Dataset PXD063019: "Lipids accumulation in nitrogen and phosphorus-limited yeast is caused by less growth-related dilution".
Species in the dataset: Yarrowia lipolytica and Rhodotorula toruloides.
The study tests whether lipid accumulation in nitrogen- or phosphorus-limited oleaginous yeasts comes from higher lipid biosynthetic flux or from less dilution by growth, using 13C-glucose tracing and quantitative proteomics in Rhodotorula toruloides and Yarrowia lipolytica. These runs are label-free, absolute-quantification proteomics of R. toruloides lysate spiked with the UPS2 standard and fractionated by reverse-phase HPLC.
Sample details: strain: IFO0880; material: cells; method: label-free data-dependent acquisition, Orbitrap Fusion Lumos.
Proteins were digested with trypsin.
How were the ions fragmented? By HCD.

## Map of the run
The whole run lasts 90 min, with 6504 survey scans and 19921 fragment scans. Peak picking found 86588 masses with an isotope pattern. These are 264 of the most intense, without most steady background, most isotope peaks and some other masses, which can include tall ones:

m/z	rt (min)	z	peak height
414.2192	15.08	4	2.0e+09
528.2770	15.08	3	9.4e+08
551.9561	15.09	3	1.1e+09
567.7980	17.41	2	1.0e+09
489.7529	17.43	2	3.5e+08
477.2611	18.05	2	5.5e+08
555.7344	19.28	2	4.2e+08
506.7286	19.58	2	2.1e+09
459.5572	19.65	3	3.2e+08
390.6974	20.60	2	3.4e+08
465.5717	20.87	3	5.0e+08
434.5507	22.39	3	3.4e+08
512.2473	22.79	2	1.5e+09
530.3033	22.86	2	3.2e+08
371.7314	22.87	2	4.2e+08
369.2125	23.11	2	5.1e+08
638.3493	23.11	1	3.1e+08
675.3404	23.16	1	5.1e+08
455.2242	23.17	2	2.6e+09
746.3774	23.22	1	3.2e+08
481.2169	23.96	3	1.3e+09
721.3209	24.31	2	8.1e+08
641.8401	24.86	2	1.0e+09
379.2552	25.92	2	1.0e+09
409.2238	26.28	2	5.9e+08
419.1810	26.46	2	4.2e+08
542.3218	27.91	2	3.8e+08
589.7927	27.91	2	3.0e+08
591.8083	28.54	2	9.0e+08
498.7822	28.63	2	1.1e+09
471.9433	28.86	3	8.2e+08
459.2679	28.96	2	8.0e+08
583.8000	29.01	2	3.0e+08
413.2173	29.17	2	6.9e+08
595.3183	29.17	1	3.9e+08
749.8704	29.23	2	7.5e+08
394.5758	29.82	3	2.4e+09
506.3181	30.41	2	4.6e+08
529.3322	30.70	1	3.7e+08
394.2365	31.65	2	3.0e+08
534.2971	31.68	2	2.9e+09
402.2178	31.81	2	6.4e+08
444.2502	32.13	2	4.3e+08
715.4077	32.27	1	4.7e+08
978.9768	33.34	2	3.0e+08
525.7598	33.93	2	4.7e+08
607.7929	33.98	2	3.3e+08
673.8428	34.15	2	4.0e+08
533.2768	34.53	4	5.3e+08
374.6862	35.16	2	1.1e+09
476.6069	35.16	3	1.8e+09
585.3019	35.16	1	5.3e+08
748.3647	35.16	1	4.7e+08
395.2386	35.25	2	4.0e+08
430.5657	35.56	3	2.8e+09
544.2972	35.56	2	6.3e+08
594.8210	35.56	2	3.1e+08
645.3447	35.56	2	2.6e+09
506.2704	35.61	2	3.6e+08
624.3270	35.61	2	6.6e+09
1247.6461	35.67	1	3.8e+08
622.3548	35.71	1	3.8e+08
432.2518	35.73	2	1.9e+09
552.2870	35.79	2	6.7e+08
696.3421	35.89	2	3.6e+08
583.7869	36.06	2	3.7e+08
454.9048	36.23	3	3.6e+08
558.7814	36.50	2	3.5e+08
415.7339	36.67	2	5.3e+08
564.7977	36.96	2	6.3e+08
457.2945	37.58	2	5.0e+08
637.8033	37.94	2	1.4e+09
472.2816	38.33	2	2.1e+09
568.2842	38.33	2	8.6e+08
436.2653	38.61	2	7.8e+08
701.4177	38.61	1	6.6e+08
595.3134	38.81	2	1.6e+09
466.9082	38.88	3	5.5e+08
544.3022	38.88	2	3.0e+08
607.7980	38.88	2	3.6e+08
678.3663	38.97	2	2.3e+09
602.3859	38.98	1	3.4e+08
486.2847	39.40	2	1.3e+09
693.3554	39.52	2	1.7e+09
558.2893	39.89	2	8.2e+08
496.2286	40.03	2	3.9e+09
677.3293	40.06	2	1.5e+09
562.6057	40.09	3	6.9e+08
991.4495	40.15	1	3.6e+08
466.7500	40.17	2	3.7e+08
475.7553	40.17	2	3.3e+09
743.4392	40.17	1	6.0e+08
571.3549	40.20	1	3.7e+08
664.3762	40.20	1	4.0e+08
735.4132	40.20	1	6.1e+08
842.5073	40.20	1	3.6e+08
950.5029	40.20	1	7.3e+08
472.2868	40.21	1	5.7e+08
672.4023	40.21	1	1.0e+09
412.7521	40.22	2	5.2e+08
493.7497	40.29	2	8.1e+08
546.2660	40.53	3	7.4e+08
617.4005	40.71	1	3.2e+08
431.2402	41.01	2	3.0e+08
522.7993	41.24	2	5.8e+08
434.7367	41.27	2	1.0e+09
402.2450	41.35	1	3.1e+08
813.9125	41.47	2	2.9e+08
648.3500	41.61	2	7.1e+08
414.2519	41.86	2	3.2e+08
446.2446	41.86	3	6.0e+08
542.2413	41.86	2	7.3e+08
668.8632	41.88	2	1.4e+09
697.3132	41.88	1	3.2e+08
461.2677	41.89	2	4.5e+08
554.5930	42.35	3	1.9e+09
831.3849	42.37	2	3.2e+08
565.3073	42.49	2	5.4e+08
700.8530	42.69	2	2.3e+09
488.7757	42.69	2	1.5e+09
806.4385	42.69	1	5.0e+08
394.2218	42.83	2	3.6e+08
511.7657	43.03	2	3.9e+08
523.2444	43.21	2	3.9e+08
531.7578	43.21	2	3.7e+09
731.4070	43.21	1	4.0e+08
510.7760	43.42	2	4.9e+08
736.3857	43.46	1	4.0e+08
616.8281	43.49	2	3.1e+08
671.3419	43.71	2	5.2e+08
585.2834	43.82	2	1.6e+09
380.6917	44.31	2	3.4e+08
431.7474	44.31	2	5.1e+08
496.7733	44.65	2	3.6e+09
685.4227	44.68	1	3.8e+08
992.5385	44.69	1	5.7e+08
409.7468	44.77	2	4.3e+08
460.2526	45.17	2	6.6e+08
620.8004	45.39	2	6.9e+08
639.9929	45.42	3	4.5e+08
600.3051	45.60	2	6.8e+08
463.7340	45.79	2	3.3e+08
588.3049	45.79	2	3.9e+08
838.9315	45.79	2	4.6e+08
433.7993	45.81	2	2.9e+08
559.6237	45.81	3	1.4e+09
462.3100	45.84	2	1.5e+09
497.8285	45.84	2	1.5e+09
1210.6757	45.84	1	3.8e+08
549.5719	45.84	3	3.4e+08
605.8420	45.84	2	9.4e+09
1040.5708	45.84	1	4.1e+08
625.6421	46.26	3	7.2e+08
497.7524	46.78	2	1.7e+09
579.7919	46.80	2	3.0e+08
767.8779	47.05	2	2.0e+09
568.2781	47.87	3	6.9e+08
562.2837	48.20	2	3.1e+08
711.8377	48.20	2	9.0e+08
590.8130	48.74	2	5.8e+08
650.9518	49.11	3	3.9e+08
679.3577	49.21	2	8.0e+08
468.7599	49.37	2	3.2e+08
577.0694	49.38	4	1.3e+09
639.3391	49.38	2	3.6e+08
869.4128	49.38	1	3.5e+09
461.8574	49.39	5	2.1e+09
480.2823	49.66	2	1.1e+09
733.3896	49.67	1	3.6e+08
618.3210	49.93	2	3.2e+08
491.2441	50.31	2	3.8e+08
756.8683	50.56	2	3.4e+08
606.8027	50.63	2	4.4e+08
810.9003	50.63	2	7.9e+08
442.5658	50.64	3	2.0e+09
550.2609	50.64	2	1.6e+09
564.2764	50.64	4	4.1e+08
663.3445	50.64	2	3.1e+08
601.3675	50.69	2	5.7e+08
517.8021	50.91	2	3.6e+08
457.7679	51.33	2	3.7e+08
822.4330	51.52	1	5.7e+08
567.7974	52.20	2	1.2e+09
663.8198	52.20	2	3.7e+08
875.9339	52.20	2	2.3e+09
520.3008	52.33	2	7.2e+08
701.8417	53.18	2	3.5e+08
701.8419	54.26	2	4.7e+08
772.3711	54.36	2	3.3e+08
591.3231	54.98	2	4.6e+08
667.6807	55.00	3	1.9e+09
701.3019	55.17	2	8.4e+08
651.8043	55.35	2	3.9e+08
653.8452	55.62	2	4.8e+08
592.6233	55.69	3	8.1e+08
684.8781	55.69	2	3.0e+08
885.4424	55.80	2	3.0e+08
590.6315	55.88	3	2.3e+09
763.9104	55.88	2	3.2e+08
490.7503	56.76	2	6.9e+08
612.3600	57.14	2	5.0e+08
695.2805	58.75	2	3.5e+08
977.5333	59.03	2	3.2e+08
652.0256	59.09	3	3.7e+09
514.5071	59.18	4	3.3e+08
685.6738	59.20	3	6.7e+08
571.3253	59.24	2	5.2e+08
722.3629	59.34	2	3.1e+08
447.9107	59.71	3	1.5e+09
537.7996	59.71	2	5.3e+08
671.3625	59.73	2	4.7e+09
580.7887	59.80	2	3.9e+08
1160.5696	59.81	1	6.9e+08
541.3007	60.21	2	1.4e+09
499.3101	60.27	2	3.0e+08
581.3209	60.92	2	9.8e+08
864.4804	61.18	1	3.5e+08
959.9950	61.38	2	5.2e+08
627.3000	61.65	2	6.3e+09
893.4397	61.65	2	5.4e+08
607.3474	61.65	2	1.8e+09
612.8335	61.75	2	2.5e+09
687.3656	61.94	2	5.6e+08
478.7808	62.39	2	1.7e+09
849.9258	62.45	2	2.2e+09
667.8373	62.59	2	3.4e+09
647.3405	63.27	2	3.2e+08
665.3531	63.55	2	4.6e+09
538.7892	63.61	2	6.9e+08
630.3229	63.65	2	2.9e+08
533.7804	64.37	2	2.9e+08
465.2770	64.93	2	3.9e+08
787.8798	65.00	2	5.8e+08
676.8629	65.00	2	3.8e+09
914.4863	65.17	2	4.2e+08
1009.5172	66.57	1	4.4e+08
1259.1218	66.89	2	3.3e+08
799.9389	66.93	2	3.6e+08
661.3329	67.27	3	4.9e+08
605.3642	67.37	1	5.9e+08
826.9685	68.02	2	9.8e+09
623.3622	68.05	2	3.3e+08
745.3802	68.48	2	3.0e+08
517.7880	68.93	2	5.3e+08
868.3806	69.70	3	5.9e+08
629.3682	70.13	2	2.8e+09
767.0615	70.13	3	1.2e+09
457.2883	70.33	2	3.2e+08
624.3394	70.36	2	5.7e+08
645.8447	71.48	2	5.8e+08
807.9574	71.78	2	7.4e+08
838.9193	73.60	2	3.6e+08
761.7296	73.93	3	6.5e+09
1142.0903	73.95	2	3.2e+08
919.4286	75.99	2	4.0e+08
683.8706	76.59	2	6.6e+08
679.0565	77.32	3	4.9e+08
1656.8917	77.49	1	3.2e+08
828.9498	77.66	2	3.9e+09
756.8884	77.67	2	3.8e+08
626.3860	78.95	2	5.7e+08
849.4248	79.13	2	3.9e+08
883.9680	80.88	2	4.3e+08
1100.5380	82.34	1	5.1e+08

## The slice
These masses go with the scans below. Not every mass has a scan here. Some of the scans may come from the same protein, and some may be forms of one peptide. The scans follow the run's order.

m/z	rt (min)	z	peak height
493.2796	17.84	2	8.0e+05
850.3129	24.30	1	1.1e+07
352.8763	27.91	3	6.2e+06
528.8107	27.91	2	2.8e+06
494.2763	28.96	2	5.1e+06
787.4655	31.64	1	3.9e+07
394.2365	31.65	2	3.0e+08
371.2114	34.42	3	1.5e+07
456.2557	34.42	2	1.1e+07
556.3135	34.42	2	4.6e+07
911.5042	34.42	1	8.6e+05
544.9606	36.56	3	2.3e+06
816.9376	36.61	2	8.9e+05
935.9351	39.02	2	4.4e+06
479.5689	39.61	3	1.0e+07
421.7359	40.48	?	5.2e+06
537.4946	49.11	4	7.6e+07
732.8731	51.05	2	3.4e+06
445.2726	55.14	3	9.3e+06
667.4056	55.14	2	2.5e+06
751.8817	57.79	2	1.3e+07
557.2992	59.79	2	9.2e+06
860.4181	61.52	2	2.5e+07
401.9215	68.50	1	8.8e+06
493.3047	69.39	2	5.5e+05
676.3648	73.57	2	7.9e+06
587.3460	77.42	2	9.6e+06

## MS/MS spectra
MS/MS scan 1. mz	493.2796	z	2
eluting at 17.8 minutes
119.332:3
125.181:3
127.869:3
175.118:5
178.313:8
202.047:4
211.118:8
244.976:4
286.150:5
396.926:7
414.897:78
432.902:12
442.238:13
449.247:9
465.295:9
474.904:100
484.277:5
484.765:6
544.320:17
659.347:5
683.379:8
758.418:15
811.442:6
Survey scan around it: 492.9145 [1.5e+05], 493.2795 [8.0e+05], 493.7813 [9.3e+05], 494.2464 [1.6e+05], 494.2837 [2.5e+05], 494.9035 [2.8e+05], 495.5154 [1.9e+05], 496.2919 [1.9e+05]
Rank 1: ARVDLQQR [0.95]
From: RHTO0S25e01486g1_1 (RHTO0S_25e01486g, A0A061BIW9)
Ions assigned:
m/z 175.118: y1
m/z 211.118: b2-NH3
m/z 286.150: y2-NH3
m/z 442.238: b4
m/z 449.247: y7-NH3(2+)
m/z 484.277: parent-H2O(2+)
m/z 484.765: parent-NH3(2+)
m/z 544.320: y4
m/z 659.347: y5
m/z 683.379: b6
m/z 758.418: y6
m/z 811.442: b7

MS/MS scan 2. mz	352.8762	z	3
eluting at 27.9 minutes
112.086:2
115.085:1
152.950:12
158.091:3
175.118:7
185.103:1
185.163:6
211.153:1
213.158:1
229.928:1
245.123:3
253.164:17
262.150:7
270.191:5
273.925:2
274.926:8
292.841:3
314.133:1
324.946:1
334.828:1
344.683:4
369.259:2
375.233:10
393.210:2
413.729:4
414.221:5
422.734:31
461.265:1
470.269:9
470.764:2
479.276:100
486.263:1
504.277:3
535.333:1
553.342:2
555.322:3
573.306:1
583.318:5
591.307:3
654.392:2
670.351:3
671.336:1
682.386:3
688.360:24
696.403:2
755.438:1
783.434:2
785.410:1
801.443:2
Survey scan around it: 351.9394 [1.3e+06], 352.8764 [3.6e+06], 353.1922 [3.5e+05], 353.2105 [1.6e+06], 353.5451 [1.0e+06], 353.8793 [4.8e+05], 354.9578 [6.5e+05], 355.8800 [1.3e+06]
Rank 1: VLRPSELSR [0.99]
From: RHTO0S01e09758g1_1 (RHTO0S_01e09758g, A0A061AKS6)
Ions assigned:
m/z 112.086: immonium R-NH3
m/z 158.091: y1-NH3
m/z 175.118: y1
m/z 185.163: a2
m/z 213.158: b2
m/z 245.123: y2-NH3
m/z 262.150: y2
m/z 270.191: internal LR
m/z 314.133: internal PSE
m/z 344.683: y6(2+)
m/z 369.259: b3
m/z 375.233: y3
m/z 413.729: y7-H2O(2+)
m/z 414.221: y7-NH3(2+)
m/z 422.734: y7(2+)
m/z 470.269: y8-H2O(2+)
m/z 470.764: y8-NH3(2+)
m/z 479.276: y8(2+)
m/z 486.263: y4-H2O
m/z 504.277: y4
m/z 535.333: b5-H2O
m/z 553.342: b5
m/z 591.307: y5
m/z 654.392: a6
m/z 670.351: y6-H2O
m/z 671.336: y6-NH3
m/z 682.386: b6
m/z 688.360: y6

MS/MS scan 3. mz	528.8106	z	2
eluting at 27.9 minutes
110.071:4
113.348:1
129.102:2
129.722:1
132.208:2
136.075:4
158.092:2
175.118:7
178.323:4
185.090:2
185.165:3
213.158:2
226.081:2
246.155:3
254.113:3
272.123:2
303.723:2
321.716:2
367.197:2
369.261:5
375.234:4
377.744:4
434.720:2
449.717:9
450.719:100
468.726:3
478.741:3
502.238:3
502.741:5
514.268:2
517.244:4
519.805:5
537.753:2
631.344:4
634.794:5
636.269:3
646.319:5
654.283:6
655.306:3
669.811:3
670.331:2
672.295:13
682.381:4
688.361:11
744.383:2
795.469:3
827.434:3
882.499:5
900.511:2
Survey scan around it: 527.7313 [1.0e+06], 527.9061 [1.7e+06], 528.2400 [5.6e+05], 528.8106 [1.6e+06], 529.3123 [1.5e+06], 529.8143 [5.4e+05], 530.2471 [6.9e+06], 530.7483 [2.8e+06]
Same neutral mass as scan 2, in a different charge state and at about the same time. Shared peaks include that scan's b2, b3, b6, y1, y3 and y6.
Rank 1: VLRPSELSR [0.95]
From: RHTO0S01e09758g1_1 (RHTO0S_01e09758g, A0A061AKS6)
Ions assigned:
m/z 158.092: y1-NH3
m/z 175.118: y1
m/z 185.165: a2
m/z 213.158: b2
m/z 369.261: b3
m/z 375.234: y3
m/z 519.805: parent-H2O(2+)
m/z 682.381: b6
m/z 688.361: y6
m/z 795.469: b7
m/z 827.434: y7-NH3
m/z 882.499: b8

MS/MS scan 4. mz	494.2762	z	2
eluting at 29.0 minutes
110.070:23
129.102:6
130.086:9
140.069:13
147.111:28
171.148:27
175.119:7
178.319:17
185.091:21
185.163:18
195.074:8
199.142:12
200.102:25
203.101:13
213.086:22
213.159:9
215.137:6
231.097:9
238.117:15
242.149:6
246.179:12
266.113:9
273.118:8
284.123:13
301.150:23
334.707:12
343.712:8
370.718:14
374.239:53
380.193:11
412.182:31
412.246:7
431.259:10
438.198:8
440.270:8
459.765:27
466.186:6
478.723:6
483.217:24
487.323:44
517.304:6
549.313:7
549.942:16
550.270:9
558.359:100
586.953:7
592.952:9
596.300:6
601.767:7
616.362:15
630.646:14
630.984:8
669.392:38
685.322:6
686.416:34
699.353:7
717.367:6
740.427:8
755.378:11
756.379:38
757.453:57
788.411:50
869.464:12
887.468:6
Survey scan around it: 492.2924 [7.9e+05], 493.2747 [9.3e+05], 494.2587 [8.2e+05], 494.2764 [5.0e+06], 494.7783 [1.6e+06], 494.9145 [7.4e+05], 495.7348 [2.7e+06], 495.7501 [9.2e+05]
Rank 1: ETAQALGAVK [0.99]
From: GARP complex subunit Vps53 (Rt10032_c04g1831, A0A511KEG6)
Ions assigned:
m/z 129.102: y1-H2O
m/z 130.086: y1-NH3
m/z 147.111: y1
m/z 200.102: internal AQ
m/z 203.101: a2
m/z 213.086: b2-H2O
m/z 231.097: b2
m/z 242.149: internal ALG
m/z 246.179: y2
m/z 284.123: b3-H2O
m/z 301.150: internal TAQ
m/z 343.712: y7(2+)
m/z 370.718: y8-NH3(2+)
m/z 374.239: y4
m/z 412.182: b4-H2O
m/z 483.217: b5-H2O
m/z 487.323: y5
m/z 558.359: y6
m/z 596.300: b6-H2O
m/z 669.392: y7-NH3
m/z 686.416: y7
m/z 740.427: y8-NH3
m/z 757.453: y8

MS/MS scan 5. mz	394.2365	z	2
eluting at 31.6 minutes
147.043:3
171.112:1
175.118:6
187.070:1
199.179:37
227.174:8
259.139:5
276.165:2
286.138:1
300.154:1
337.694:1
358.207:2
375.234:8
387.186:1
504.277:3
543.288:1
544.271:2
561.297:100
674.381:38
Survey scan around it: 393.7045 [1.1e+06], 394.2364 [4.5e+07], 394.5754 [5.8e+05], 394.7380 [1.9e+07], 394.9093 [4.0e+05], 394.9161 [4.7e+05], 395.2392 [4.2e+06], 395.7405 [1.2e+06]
Rank 1: ILGEVTR [0.99]
From: GMP synthase [glutamine-hydrolyzing] (AAT19DRAFT_15756, A0A2T0A4T3)
Ions assigned:
m/z 171.112: internal LG
m/z 175.118: y1
m/z 187.070: internal GE
m/z 199.179: a2
m/z 227.174: b2
m/z 259.139: y2-NH3
m/z 276.165: y2
m/z 286.138: internal GEV
m/z 300.154: internal LGE
m/z 337.694: y6(2+)
m/z 358.207: y3-NH3
m/z 375.234: y3
m/z 387.186: internal GEVT
m/z 504.277: y4
m/z 543.288: y5-H2O
m/z 544.271: y5-NH3
m/z 561.297: y5
m/z 674.381: y6

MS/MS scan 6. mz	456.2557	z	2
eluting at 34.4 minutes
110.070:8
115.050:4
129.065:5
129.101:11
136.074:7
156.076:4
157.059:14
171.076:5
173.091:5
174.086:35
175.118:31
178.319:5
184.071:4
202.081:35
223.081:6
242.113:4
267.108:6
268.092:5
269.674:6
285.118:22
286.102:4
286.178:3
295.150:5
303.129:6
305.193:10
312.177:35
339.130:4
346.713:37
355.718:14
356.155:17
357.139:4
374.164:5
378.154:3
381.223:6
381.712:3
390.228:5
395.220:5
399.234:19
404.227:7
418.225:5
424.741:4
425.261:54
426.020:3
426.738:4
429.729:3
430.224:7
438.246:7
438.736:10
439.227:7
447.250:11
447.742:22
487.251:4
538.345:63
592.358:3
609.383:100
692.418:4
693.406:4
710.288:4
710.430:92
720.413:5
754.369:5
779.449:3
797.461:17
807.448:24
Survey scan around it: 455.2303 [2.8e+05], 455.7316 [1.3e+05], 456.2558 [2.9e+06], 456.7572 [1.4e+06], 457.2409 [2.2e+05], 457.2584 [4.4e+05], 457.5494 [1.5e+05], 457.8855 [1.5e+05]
Rank 1: NSTALIHR [0.99]
From: BY PROTMAP: gi|472581425|gb|EMS19164.1| COBW domain containing protein 2 [Rhodosporidium toruloides NP11] gi|647395387|emb|CDR36760.1| RHTO0S02e06502g1_1 [Rhodosporidium toruloides] (FGENESH: predicted gene_8.292, A0A0K3CN17)
Ions assigned:
m/z 110.070: immonium H
m/z 173.091: internal TA
m/z 174.086: a2
m/z 175.118: y1
m/z 184.071: b2-H2O
m/z 202.081: b2
m/z 269.674: y4(2+)
m/z 285.118: b3-H2O
m/z 286.102: b3-NH3
m/z 286.178: internal TAL
m/z 295.150: y2-NH3
m/z 303.129: b3
m/z 305.193: y5(2+)
m/z 312.177: y2
m/z 346.713: y6-H2O(2+)
m/z 355.718: y6(2+)
m/z 356.155: b4-H2O
m/z 357.139: b4-NH3
m/z 374.164: b4
m/z 390.228: y7-H2O(2+)
m/z 399.234: y7(2+)
m/z 425.261: y3
m/z 447.250: parent-H2O(2+)
m/z 447.742: parent-NH3(2+)
m/z 487.251: b5
m/z 538.345: y4
m/z 592.358: y5-NH3
m/z 609.383: y5
m/z 692.418: y6-H2O
m/z 693.406: y6-NH3
m/z 710.430: y6
m/z 779.449: y7-H2O
m/z 797.461: y7

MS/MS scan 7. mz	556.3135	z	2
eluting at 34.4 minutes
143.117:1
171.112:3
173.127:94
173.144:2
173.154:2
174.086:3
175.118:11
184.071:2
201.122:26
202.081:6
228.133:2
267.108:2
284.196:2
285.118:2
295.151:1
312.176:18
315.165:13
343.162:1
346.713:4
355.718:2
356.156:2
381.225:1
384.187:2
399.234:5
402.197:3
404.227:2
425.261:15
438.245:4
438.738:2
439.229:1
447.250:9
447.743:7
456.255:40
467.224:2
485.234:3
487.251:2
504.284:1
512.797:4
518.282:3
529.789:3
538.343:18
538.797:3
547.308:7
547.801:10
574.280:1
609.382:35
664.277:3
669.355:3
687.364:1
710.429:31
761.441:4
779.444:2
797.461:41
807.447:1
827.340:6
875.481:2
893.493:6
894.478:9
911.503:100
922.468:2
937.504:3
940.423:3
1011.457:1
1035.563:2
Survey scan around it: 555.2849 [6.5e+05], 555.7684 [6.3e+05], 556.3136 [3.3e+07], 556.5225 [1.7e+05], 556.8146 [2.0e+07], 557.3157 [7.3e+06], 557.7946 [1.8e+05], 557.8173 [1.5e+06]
Against scan 6, the neutral mass is about 200.12 Da heavier. The two peak together, so the shorter may have broken off the longer in the ion source. The peaks in common include scan 6's y2, y3, y4, y5, y6, y6(2+), y7 and y7(2+). Shifted by that mass: scan 6's b2 to 402.197 (b4 here), b4 to 574.280 (b6 here), b5 to 687.364 (b7 here).
Rank 1: SINSTALIHR [0.99]
From: BY PROTMAP: gi|472581425|gb|EMS19164.1| COBW domain containing protein 2 [Rhodosporidium toruloides NP11] gi|647395387|emb|CDR36760.1| RHTO0S02e06502g1_1 [Rhodosporidium toruloides] (FGENESH: predicted gene_8.292, A0A0K3CN17)
Ions assigned:
m/z 173.127: a2
m/z 174.086: internal NS-CO
m/z 175.118: y1
m/z 184.071: internal NS-H2O
m/z 201.122: b2
m/z 202.081: internal NS
m/z 228.133: internal IN
m/z 295.151: y2-NH3
m/z 312.176: y2
m/z 315.165: b3
m/z 346.713: y6-H2O(2+)
m/z 355.718: y6(2+)
m/z 384.187: b4-H2O
m/z 399.234: y7(2+)
m/z 402.197: b4
m/z 425.261: y3
m/z 447.250: y8-H2O(2+)
m/z 447.743: y8-NH3(2+)
m/z 456.255: y8(2+)
m/z 485.234: b5-H2O
m/z 504.284: y9-NH3(2+)
m/z 512.797: y9(2+)
m/z 538.343: y4
m/z 547.308: parent-H2O(2+)
m/z 547.801: parent-NH3(2+)
m/z 574.280: b6
m/z 609.382: y5
m/z 669.355: b7-H2O
m/z 687.364: b7
m/z 710.429: y6
m/z 779.444: y7-H2O
m/z 797.461: y7
m/z 893.493: y8-H2O
m/z 894.478: y8-NH3
m/z 911.503: y8
m/z 937.504: b9

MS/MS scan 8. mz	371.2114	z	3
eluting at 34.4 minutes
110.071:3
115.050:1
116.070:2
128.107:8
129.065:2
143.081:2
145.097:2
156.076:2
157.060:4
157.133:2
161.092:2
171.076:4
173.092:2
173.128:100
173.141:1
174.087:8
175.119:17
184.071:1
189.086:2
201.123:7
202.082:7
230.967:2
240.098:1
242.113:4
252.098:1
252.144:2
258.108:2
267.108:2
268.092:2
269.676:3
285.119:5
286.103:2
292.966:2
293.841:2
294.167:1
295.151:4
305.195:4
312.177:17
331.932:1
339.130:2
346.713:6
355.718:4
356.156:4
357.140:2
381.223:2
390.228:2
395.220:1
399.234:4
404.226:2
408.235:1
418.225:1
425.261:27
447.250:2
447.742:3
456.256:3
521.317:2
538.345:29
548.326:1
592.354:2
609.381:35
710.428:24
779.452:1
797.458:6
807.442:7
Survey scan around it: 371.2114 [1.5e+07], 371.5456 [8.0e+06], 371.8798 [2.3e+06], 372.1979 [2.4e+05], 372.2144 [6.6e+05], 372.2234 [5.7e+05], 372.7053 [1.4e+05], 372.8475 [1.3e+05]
The same neutral mass as scan 7, at another charge and at about the same time. Recurring here: that scan's y3, y4, y5, y6, y6(2+), y7, y7(2+) and y8(2+).
Rank 1: SINSTALIHR [0.99]
From: BY PROTMAP: gi|472581425|gb|EMS19164.1| COBW domain containing protein 2 [Rhodosporidium toruloides NP11] gi|647395387|emb|CDR36760.1| RHTO0S02e06502g1_1 [Rhodosporidium toruloides] (FGENESH: predicted gene_8.292, A0A0K3CN17)
Ions assigned:
m/z 110.071: immonium H
m/z 145.097: internal TA-CO
m/z 161.092: internal ST-CO
m/z 171.076: internal ST-H2O
m/z 173.092: internal TA
m/z 173.128: a2
m/z 174.087: internal NS-CO
m/z 175.119: y1
m/z 184.071: internal NS-H2O
m/z 189.086: internal ST
m/z 201.123: b2
m/z 202.082: internal NS
m/z 269.676: y4(2+)
m/z 294.167: y2-H2O
m/z 295.151: y2-NH3
m/z 305.195: y5(2+)
m/z 312.177: y2
m/z 346.713: y6-H2O(2+)
m/z 355.718: y6(2+)
m/z 390.228: y7-H2O(2+)
m/z 399.234: y7(2+)
m/z 408.235: y3-NH3
m/z 425.261: y3
m/z 447.250: y8-H2O(2+)
m/z 447.742: y8-NH3(2+)
m/z 456.256: y8(2+)
m/z 521.317: y4-NH3
m/z 538.345: y4
m/z 592.354: y5-NH3
m/z 609.381: y5
m/z 710.428: y6
m/z 779.452: y7-H2O
m/z 797.458: y7

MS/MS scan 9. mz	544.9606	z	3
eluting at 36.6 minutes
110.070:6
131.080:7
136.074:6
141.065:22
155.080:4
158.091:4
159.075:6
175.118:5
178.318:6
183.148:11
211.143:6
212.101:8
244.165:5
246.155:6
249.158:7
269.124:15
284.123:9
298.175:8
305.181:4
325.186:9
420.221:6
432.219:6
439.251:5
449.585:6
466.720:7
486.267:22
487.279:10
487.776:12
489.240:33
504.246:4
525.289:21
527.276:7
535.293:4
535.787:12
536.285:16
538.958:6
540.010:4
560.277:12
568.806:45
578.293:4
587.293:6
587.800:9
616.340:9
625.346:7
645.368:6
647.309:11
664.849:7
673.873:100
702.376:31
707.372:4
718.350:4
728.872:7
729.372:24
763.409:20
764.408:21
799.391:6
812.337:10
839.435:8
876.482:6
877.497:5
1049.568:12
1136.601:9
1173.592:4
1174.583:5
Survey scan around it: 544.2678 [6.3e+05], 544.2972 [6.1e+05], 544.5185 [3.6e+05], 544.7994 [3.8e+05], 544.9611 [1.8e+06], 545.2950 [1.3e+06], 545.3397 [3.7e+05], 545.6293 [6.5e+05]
Rank 1: GTQPISPLHPSNVSAK [0.99]
From: methylisocitrate lyase (FGENESH: predicted gene_5.362, A0A0K3CIB4)
Ions assigned:
m/z 110.070: immonium H
m/z 131.080: a2
m/z 141.065: b2-H2O
m/z 159.075: b2
m/z 183.148: internal PI-CO
m/z 211.143: internal PI
m/z 269.124: b3-H2O
m/z 298.175: internal PIS
m/z 305.181: y3
m/z 420.221: y8(2+)
m/z 449.585: y13(3+)
m/z 525.289: y10(2+)
m/z 538.958: parent-H2O(3+)
m/z 568.806: y11(2+)
m/z 616.340: y12-H2O(2+)
m/z 625.346: y12(2+)
m/z 645.368: internal PISPLH
m/z 664.849: b13(2+)
m/z 673.873: y13(2+)
m/z 702.376: y7
m/z 839.435: y8
m/z 1049.568: y10
m/z 1136.601: y11
Looks chimeric with: KREVMDIEATPGEASAGGEAR, 4+, precursor 544.27. Ions: y1 175.118, y2 246.155, y4 432.219, y5 489.240, y6 560.277, y7 647.309, y8 718.350, b10 1173.592

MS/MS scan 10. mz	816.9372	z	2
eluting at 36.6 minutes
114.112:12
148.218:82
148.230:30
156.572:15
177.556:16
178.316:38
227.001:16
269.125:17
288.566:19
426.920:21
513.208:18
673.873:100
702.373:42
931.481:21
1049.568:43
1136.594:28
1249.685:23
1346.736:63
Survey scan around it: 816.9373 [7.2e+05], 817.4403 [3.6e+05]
The same neutral mass as scan 9, in a different charge state and at about the same time. Shared peaks include that scan's y7, y10, y11 and y13(2+).
Rank 1: GTQPISPLHPSNVSAK [0.90]
From: methylisocitrate lyase (FGENESH: predicted gene_5.362, A0A0K3CIB4)
Ions assigned:
m/z 269.125: b3-H2O
m/z 673.873: y13(2+)
m/z 702.373: y7
m/z 1049.568: y10
m/z 1136.594: y11
m/z 1249.685: y12
m/z 1346.736: y13

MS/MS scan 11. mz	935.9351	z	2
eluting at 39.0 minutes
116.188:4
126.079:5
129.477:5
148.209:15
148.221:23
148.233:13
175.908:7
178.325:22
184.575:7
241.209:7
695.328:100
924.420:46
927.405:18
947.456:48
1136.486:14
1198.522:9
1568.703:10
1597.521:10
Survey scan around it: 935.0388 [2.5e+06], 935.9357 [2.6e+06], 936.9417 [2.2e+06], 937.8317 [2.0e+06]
Rank 1: [-17.0265]-QLQEPRPDGSYNEAQR [0.90]
From: BY PROTMAP: gi|472581425|gb|EMS19164.1| COBW domain containing protein 2 [Rhodosporidium toruloides NP11] gi|647395387|emb|CDR36760.1| RHTO0S02e06502g1_1 [Rhodosporidium toruloides] (FGENESH: predicted gene_8.292, A0A0K3CN17)
Ions assigned:
m/z 695.328: y12(2+)
m/z 924.420: y8
m/z 947.456: b8
m/z 1136.486: y10
m/z 1568.703: b14

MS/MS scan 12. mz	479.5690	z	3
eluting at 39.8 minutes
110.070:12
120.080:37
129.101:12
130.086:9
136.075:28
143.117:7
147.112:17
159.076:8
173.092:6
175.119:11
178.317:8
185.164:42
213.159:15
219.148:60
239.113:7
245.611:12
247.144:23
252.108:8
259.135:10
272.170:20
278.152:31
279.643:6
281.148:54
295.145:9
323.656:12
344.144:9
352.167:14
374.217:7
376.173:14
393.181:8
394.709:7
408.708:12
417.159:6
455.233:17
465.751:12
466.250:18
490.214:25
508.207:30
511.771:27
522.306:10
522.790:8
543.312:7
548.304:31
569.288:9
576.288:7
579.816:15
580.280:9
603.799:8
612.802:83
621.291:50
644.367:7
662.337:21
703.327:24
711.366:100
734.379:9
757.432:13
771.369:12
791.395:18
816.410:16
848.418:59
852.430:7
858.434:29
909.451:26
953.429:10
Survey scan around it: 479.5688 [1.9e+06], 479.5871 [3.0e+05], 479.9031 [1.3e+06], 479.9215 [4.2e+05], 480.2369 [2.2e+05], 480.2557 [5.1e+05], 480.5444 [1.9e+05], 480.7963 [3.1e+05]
Rank 1: THHNVGGLLDDMK [0.99]
From: GMP synthase [glutamine-hydrolyzing] (AAT19DRAFT_15756, A0A2T0A4T3)
Ions assigned:
m/z 110.070: immonium H
m/z 129.101: y1-H2O
m/z 130.086: y1-NH3
m/z 147.112: y1
m/z 239.113: b2
m/z 245.611: b4(2+)
m/z 278.152: y2
m/z 295.145: b5(2+)
m/z 323.656: b6(2+)
m/z 344.144: internal LDD
m/z 352.167: b7(2+)
m/z 376.173: b3
m/z 393.181: y3
m/z 408.708: b8(2+)
m/z 490.214: b4
m/z 508.207: y4
m/z 580.280: b11(2+)
m/z 621.291: y5
m/z 703.327: b7
m/z 734.379: y6
m/z 791.395: y7
m/z 816.410: b8
m/z 848.418: y8

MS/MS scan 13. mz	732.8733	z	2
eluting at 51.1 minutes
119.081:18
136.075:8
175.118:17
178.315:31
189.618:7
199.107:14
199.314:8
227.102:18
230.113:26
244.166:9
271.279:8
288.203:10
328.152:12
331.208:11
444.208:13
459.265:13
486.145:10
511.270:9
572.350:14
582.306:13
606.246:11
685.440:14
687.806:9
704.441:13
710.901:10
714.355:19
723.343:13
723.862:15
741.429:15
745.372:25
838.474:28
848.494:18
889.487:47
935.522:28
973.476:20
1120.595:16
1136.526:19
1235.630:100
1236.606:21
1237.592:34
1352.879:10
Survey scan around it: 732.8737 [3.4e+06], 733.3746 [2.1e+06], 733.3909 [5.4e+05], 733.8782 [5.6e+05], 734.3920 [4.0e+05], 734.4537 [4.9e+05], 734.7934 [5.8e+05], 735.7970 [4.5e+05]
Rank 1: TQDGQSYILQGVR [0.99]
From: BY PROTMAP: gi|472581425|gb|EMS19164.1| COBW domain containing protein 2 [Rhodosporidium toruloides NP11] gi|647395387|emb|CDR36760.1| RHTO0S02e06502g1_1 [Rhodosporidium toruloides] (FGENESH: predicted gene_8.292, A0A0K3CN17)
Ions assigned:
m/z 136.075: immonium Y
m/z 175.118: y1
m/z 230.113: b2
m/z 331.208: y3
m/z 459.265: y4
m/z 572.350: y5
m/z 685.440: y6
m/z 723.862: parent-H2O(2+)
m/z 848.494: y7
m/z 935.522: y8
m/z 1120.595: y10
m/z 1235.630: y11

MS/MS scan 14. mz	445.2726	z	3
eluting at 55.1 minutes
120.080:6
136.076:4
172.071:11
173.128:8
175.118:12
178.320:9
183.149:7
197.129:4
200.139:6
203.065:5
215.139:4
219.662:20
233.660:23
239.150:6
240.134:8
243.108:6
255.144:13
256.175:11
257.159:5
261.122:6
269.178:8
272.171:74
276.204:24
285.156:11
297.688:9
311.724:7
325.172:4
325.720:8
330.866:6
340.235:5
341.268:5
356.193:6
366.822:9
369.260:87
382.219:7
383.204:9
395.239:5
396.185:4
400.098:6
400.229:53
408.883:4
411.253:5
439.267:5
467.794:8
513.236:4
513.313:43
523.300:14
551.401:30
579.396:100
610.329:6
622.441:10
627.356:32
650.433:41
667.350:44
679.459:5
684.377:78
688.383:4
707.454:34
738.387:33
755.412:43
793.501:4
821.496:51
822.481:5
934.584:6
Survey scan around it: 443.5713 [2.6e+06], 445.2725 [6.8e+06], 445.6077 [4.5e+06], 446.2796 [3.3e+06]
Rank 1: VRIPLAGNLQPR [0.99]
From: Ubiquitin carboxyl-terminal hydrolase (AAT19DRAFT_16171, A0A2T0A5X8)
Ions assigned:
m/z 120.080: b2-NH3(2+)
m/z 172.071: internal GN
m/z 175.118: y1
m/z 233.660: b4(2+)
m/z 239.150: b2-NH3
m/z 243.108: internal AGN
m/z 255.144: y2-NH3
m/z 256.175: b2
m/z 257.159: y4(2+)
m/z 272.171: y2
m/z 285.156: internal GNL
m/z 325.720: b6(2+)
m/z 341.268: a3
m/z 356.193: internal NLQ
m/z 369.260: b3
m/z 382.219: y3-H2O
m/z 383.204: y3-NH3
m/z 400.229: y3
m/z 411.253: b8(2+)
m/z 439.267: parent-H2O(3+)
m/z 467.794: b9(2+)
m/z 513.313: y4
m/z 551.401: a5
m/z 579.396: b5
m/z 610.329: y5-NH3
m/z 622.441: a6
m/z 627.356: y5
m/z 650.433: b6
m/z 667.350: y6-NH3
m/z 679.459: a7
m/z 684.377: y6
m/z 707.454: b7
m/z 738.387: y7-NH3
m/z 755.412: y7
m/z 793.501: a8
m/z 821.496: b8
m/z 934.584: b9

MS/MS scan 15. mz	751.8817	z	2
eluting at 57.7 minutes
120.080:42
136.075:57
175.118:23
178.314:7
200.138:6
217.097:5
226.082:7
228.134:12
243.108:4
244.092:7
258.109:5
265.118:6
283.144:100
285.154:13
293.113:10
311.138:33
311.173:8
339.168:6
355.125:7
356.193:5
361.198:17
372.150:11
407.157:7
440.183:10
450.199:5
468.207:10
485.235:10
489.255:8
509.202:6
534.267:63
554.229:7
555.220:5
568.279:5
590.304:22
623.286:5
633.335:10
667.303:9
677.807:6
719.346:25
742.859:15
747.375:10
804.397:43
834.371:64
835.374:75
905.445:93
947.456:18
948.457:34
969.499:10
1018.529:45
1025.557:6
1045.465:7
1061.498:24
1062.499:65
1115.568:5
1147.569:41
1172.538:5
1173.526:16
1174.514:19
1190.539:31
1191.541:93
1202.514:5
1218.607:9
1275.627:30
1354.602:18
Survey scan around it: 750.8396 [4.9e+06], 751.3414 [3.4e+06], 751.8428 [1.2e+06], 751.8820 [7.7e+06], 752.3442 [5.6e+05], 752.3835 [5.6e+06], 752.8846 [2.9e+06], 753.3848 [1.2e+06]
Rank 1: INGAEITGNVPFDR [0.99]
From: Structural maintenance of chromosomes protein 5 (FGENESH: predicted gene_5.146, A0A0K3CDW1)
Ions assigned:
m/z 120.080: immonium F
m/z 175.118: y1
m/z 200.138: a2
m/z 228.134: b2
m/z 243.108: internal NGA
m/z 258.109: internal GAE
m/z 285.154: b3
m/z 311.173: internal NVP
m/z 339.168: b4-NH3
m/z 356.193: b4
m/z 372.150: internal NGAE
m/z 468.207: b5-NH3
m/z 485.235: b5
m/z 534.267: y4
m/z 633.335: y5
m/z 747.375: y6
m/z 804.397: y7
m/z 905.445: y8
m/z 969.499: b10
m/z 1018.529: y9
m/z 1147.569: y10
m/z 1218.607: y11
m/z 1275.627: y12
Looks chimeric with: FYENLDETQWR, 2+, precursor 750.84. Ions: b2 311.138, y2 361.198, b3 440.183, y3 489.255, y4 590.304, b5 667.303, y5 719.346, y6 834.371, y7 947.456, y8 1061.498, y9 1190.539

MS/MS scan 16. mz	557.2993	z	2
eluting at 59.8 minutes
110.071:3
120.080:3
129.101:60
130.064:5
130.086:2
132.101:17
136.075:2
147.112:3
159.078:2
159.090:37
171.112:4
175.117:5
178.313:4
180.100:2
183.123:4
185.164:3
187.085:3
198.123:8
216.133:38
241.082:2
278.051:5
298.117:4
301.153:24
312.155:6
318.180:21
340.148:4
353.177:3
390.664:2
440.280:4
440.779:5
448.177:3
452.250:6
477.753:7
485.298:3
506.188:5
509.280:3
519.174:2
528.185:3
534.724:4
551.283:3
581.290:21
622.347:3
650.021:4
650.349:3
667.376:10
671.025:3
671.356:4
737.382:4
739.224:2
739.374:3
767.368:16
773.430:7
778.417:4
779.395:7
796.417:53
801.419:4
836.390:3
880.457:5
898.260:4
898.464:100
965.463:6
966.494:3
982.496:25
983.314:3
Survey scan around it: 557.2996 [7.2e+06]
Rank 1: SKPPGTVEWL [0.99]
From: GMP synthase [glutamine-hydrolyzing] (AAT19DRAFT_15756, A0A2T0A4T3)
Ions assigned:
m/z 132.101: y1
m/z 159.078: internal GT
m/z 159.090: immonium W
m/z 198.123: b2-H2O
m/z 216.133: b2
m/z 318.180: y2
m/z 452.250: internal PPGTV
m/z 551.283: b6-NH3
m/z 581.290: internal PPGTVE
m/z 650.349: b7-NH3
m/z 667.376: b7
m/z 779.395: b8-NH3
m/z 796.417: b8
m/z 801.419: y7
m/z 880.457: y8-H2O
m/z 898.464: y8
m/z 965.463: b9-NH3
m/z 982.496: b9

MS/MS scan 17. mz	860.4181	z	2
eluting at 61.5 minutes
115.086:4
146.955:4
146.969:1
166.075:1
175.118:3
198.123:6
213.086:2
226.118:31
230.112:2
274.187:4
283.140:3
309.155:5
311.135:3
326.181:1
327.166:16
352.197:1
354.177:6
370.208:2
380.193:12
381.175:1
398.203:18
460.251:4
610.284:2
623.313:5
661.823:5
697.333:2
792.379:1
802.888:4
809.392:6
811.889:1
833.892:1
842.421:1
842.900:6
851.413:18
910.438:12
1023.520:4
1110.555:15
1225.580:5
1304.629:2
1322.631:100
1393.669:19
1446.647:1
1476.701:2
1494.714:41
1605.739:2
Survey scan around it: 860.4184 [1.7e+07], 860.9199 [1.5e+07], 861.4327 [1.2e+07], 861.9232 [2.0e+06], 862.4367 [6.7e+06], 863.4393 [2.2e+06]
Rank 1: PQTAPDSLTWYGEVR [0.99]
From: methylisocitrate lyase (FGENESH: predicted gene_5.362, A0A0K3CIB4)
Ions assigned:
m/z 175.118: y1
m/z 198.123: a2
m/z 213.086: internal PD
m/z 226.118: b2
m/z 230.112: internal QT
m/z 274.187: y2
m/z 309.155: b3-H2O
m/z 327.166: b3
m/z 370.208: a4
m/z 380.193: b4-H2O
m/z 381.175: b4-NH3
m/z 398.203: b4
m/z 460.251: y4
m/z 610.284: b6
m/z 623.313: y5
m/z 661.823: y11(2+)
m/z 697.333: y12(2+)
m/z 792.379: b8-H2O
m/z 802.888: y14-H2O(2+)
m/z 809.392: y6
m/z 811.889: y14(2+)
m/z 851.413: parent-H2O(2+)
m/z 910.438: y7
m/z 1023.520: y8
m/z 1110.555: y9
m/z 1225.580: y10
m/z 1304.629: y11-H2O
m/z 1322.631: y11
m/z 1393.669: y12
m/z 1446.647: b13
m/z 1476.701: y13-H2O
m/z 1494.714: y13
m/z 1605.739: y14-NH3

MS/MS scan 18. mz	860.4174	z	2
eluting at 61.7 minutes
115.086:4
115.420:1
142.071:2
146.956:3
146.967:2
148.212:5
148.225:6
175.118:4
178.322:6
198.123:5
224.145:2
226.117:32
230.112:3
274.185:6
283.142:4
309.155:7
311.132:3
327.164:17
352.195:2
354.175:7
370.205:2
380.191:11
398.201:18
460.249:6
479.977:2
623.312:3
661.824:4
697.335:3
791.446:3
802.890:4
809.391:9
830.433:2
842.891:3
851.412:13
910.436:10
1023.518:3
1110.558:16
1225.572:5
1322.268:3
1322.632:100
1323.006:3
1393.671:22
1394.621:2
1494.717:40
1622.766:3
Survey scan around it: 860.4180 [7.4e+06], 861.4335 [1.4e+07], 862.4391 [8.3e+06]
The same precursor as scan 17 and at about the same time. Recurring here: that scan's y8, y9, y10, y11, y11(2+), y12, y12(2+) and y13.
Rank 1: PQTAPDSLTWYGEVR [0.99]
From: methylisocitrate lyase (FGENESH: predicted gene_5.362, A0A0K3CIB4)
Ions assigned:
m/z 175.118: y1
m/z 198.123: a2
m/z 226.117: b2
m/z 230.112: internal QT
m/z 274.185: y2
m/z 309.155: b3-H2O
m/z 327.164: b3
m/z 370.205: a4
m/z 380.191: b4-H2O
m/z 398.201: b4
m/z 460.249: y4
m/z 623.312: y5
m/z 661.824: y11(2+)
m/z 697.335: y12(2+)
m/z 802.890: y14-H2O(2+)
m/z 809.391: y6
m/z 851.412: parent-H2O(2+)
m/z 910.436: y7
m/z 1023.518: y8
m/z 1110.558: y9
m/z 1225.572: y10
m/z 1322.632: y11
m/z 1393.671: y12
m/z 1494.717: y13
m/z 1622.766: y14

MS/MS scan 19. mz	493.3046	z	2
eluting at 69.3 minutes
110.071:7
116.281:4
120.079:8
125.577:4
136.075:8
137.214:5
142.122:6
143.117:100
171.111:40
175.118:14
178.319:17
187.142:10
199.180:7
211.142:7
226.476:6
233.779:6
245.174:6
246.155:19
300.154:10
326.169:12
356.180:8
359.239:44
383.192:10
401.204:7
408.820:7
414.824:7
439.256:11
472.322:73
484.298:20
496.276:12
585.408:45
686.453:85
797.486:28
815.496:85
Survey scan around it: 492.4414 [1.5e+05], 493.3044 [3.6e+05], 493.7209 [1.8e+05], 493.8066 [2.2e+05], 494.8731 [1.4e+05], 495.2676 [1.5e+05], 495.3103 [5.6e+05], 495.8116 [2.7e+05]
Rank 1: GLETLLIAR [0.99]
From: methylisocitrate lyase (FGENESH: predicted gene_5.362, A0A0K3CIB4)
Ions assigned:
m/z 143.117: a2
m/z 171.111: b2
m/z 175.118: y1
m/z 246.155: y2
m/z 300.154: b3
m/z 359.239: y3
m/z 383.192: b4-H2O
m/z 401.204: b4
m/z 472.322: y4
m/z 484.298: parent-H2O(2+)
m/z 496.276: b5-H2O
m/z 585.408: y5
m/z 686.453: y6
m/z 797.486: y7-H2O
m/z 815.496: y7

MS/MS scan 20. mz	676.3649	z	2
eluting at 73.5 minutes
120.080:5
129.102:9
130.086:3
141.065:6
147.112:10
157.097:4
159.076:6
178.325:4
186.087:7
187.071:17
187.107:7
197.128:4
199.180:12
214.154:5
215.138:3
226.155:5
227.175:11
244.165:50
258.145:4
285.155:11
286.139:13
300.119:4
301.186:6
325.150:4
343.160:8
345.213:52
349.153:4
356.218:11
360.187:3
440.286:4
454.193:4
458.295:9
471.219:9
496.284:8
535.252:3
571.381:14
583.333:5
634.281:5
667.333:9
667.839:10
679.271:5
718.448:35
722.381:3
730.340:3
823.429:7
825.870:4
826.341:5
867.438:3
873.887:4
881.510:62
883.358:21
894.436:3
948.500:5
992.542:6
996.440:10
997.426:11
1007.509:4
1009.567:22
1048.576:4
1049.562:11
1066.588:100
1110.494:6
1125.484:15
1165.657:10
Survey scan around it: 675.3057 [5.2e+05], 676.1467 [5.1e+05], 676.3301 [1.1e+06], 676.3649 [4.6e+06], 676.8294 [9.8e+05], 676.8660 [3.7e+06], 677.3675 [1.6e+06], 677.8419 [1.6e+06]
Rank 1: ADVGQYFLLTPK [0.99]
From: Structural maintenance of chromosomes protein 5 (FGENESH: predicted gene_5.146, A0A0K3CDW1)
Ions assigned:
m/z 120.080: immonium F
m/z 129.102: y1-H2O
m/z 130.086: y1-NH3
m/z 147.112: y1
m/z 157.097: internal VG
m/z 159.076: a2
m/z 186.087: internal GQ
m/z 187.071: b2
m/z 197.128: internal LT-H2O
m/z 199.180: internal LL-CO
m/z 215.138: internal LT
m/z 226.155: y2-H2O
m/z 227.175: internal LL
m/z 244.165: y2
m/z 258.145: a3
m/z 285.155: internal VGQ
m/z 286.139: b3
m/z 325.150: b4-H2O
m/z 343.160: b4
m/z 345.213: y3
m/z 440.286: y4-H2O
m/z 454.193: b5-NH3
m/z 458.295: y4
m/z 471.219: b5
m/z 496.284: y8-H2O(2+)
m/z 571.381: y5
m/z 583.333: y10(2+)
m/z 634.281: b6
m/z 718.448: y6
m/z 881.510: y7
m/z 894.436: b8
m/z 992.542: y8-NH3
m/z 1007.509: b9
m/z 1009.567: y8
m/z 1048.576: y9-H2O
m/z 1049.562: y9-NH3
m/z 1066.588: y9
m/z 1165.657: y10

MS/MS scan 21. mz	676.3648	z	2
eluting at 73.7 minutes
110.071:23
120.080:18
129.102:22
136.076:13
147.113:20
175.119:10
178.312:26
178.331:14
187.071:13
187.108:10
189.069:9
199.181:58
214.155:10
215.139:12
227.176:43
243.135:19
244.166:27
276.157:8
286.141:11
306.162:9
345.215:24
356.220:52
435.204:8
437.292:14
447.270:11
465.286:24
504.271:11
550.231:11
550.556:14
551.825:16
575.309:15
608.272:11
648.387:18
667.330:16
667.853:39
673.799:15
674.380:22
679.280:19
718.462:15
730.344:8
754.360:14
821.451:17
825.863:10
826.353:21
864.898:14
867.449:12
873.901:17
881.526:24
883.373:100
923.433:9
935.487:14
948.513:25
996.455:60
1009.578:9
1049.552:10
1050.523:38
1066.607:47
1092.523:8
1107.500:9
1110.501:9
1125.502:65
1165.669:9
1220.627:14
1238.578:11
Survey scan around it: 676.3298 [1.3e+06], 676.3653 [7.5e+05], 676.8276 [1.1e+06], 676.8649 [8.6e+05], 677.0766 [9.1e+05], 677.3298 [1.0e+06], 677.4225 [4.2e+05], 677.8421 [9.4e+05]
The same precursor as scan 20 and at about the same time. The peaks in common include that scan's y1, y2, y3, y6, y7, y8, y9 and y10.
Rank 1: ADVGQYFLLTPK [0.99]
From: Structural maintenance of chromosomes protein 5 (FGENESH: predicted gene_5.146, A0A0K3CDW1)
Ions assigned:
m/z 120.080: immonium F
m/z 129.102: y1-H2O
m/z 136.076: immonium Y
m/z 147.113: y1
m/z 187.071: b2
m/z 244.166: y2
m/z 286.141: b3
m/z 345.215: y3
m/z 667.853: parent-NH3(2+)
m/z 718.462: y6
m/z 881.526: y7
m/z 1009.578: y8
m/z 1049.552: y9-NH3
m/z 1066.607: y9
m/z 1165.669: y10

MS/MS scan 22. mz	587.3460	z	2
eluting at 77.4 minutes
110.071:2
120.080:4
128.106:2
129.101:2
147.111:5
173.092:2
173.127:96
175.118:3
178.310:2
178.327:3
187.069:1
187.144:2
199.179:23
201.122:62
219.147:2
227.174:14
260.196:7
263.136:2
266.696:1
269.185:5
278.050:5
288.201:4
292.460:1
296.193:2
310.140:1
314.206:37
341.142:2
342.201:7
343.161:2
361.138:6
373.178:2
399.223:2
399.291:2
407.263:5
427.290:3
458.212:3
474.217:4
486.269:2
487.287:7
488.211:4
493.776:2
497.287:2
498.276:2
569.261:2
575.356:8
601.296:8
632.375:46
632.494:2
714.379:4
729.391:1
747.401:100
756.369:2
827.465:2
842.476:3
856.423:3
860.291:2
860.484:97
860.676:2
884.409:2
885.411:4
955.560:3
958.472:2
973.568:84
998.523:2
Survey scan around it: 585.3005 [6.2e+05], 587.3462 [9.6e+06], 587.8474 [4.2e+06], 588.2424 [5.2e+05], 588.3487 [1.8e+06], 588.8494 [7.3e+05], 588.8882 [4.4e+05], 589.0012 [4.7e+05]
Rank 1: SIILDGPAFLK [0.99]
From: RHTO0S06e03004g1_1 (RHTO0S_06e03004g, A0A061AVI8)
Ions assigned:
m/z 120.080: immonium F
m/z 129.101: y1-H2O
m/z 147.111: y1
m/z 173.127: a2
m/z 199.179: internal II-CO
m/z 201.122: b2
m/z 227.174: internal II
m/z 260.196: y2
m/z 296.193: b3-H2O
m/z 314.206: b3
m/z 341.142: internal DGPA
m/z 342.201: internal ILD
m/z 399.223: internal ILDG
m/z 407.263: y3
m/z 427.290: b4
m/z 487.287: y9(2+)
m/z 575.356: y5
m/z 632.375: y6
m/z 729.391: y7-H2O
m/z 747.401: y7
m/z 842.476: y8-H2O
m/z 860.484: y8
m/z 955.560: y9-H2O
m/z 973.568: y9

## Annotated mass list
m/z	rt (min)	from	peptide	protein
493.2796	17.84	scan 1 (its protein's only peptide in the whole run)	ARVDLQQR	RHTO0S25e01486g1_1 (A0A061BIW9) (rests on one peptide)
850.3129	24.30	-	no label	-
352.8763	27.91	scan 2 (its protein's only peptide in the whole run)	VLRPSELSR	RHTO0S01e09758g1_1 (A0A061AKS6) (rests on one peptide)
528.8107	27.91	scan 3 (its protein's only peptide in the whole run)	VLRPSELSR	RHTO0S01e09758g1_1 (A0A061AKS6) (rests on one peptide)
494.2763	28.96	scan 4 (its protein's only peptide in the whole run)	ETAQALGAVK	GARP complex subunit Vps53 (A0A511KEG6) (rests on one peptide)
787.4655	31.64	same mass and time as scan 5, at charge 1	ILGEVTR	GMP synthase [glutamine-hydrolyzing] (A0A2T0A4T3)
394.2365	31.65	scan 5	ILGEVTR	GMP synthase [glutamine-hydrolyzing] (A0A2T0A4T3)
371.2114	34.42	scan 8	SINSTALIHR	BY PROTMAP: gi|472581425|gb|EMS19164.1| COBW domain containing protein 2 [Rhodosporidium toruloides NP11] gi|647395387|emb|CDR36760.1| RHTO0S02e06502g1_1 [Rhodosporidium toruloides] (A0A0K3CN17)
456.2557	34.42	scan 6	NSTALIHR	BY PROTMAP: gi|472581425|gb|EMS19164.1| COBW domain containing protein 2 [Rhodosporidium toruloides NP11] gi|647395387|emb|CDR36760.1| RHTO0S02e06502g1_1 [Rhodosporidium toruloides] (A0A0K3CN17)
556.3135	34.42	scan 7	SINSTALIHR	BY PROTMAP: gi|472581425|gb|EMS19164.1| COBW domain containing protein 2 [Rhodosporidium toruloides NP11] gi|647395387|emb|CDR36760.1| RHTO0S02e06502g1_1 [Rhodosporidium toruloides] (A0A0K3CN17)
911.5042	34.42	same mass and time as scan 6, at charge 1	NSTALIHR	BY PROTMAP: gi|472581425|gb|EMS19164.1| COBW domain containing protein 2 [Rhodosporidium toruloides NP11] gi|647395387|emb|CDR36760.1| RHTO0S02e06502g1_1 [Rhodosporidium toruloides] (A0A0K3CN17)
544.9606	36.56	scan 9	GTQPISPLHPSNVSAK	methylisocitrate lyase (A0A0K3CIB4)
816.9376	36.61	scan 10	GTQPISPLHPSNVSAK	methylisocitrate lyase (A0A0K3CIB4)
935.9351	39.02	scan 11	[-17.0265]-QLQEPRPDGSYNEAQR	BY PROTMAP: gi|472581425|gb|EMS19164.1| COBW domain containing protein 2 [Rhodosporidium toruloides NP11] gi|647395387|emb|CDR36760.1| RHTO0S02e06502g1_1 [Rhodosporidium toruloides] (A0A0K3CN17)
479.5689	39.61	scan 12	THHNVGGLLDDMK	GMP synthase [glutamine-hydrolyzing] (A0A2T0A4T3)
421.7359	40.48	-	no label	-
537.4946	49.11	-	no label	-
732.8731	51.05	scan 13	TQDGQSYILQGVR	BY PROTMAP: gi|472581425|gb|EMS19164.1| COBW domain containing protein 2 [Rhodosporidium toruloides NP11] gi|647395387|emb|CDR36760.1| RHTO0S02e06502g1_1 [Rhodosporidium toruloides] (A0A0K3CN17)
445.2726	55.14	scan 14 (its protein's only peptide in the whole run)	VRIPLAGNLQPR	Ubiquitin carboxyl-terminal hydrolase (A0A2T0A5X8) (rests on one peptide)
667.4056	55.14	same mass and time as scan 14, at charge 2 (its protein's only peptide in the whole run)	VRIPLAGNLQPR	Ubiquitin carboxyl-terminal hydrolase (A0A2T0A5X8) (rests on one peptide)
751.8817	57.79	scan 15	INGAEITGNVPFDR	Structural maintenance of chromosomes protein 5 (A0A0K3CDW1)
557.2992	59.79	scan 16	SKPPGTVEWL	GMP synthase [glutamine-hydrolyzing] (A0A2T0A4T3)
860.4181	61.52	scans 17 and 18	PQTAPDSLTWYGEVR	methylisocitrate lyase (A0A0K3CIB4)
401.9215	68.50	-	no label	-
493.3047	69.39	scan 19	GLETLLIAR	methylisocitrate lyase (A0A0K3CIB4)
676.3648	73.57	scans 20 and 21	ADVGQYFLLTPK	Structural maintenance of chromosomes protein 5 (A0A0K3CDW1)
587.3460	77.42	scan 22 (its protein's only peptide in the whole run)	SIILDGPAFLK	RHTO0S06e03004g1_1 (A0A061AVI8) (rests on one peptide)

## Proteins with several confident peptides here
- Scans 5, 12 and 16: 3 peptides of GMP synthase [glutamine-hydrolyzing] (AAT19DRAFT_15756, A0A2T0A4T3). These scans cover residues 391-403, 446-452 and 550-559 of its 559 residues.
- Scans 6, 7, 8, 11 and 13: 4 peptides of BY PROTMAP: gi|472581425|gb|EMS19164.1| COBW domain containing protein 2 [Rhodosporidium toruloides NP11] gi|647395387|emb|CDR36760.1| RHTO0S02e06502g1_1 [Rhodosporidium toruloides] (FGENESH: predicted gene_8.292, A0A0K3CN17). These scans cover residues 168-183, 213-222 and 347-359 of its 428 residues.
- Scans 9, 10, 17, 18 and 19: 3 peptides of methylisocitrate lyase (FGENESH: predicted gene_5.362, A0A0K3CIB4). These scans cover residues 473-487, 983-998 and 1174-1182 of its 1481 residues.
- Scans 15, 20 and 21: 2 peptides of Structural maintenance of chromosomes protein 5 (FGENESH: predicted gene_5.146, A0A0K3CDW1). These scans cover residues 616-629 and 1121-1132 of its 1185 residues.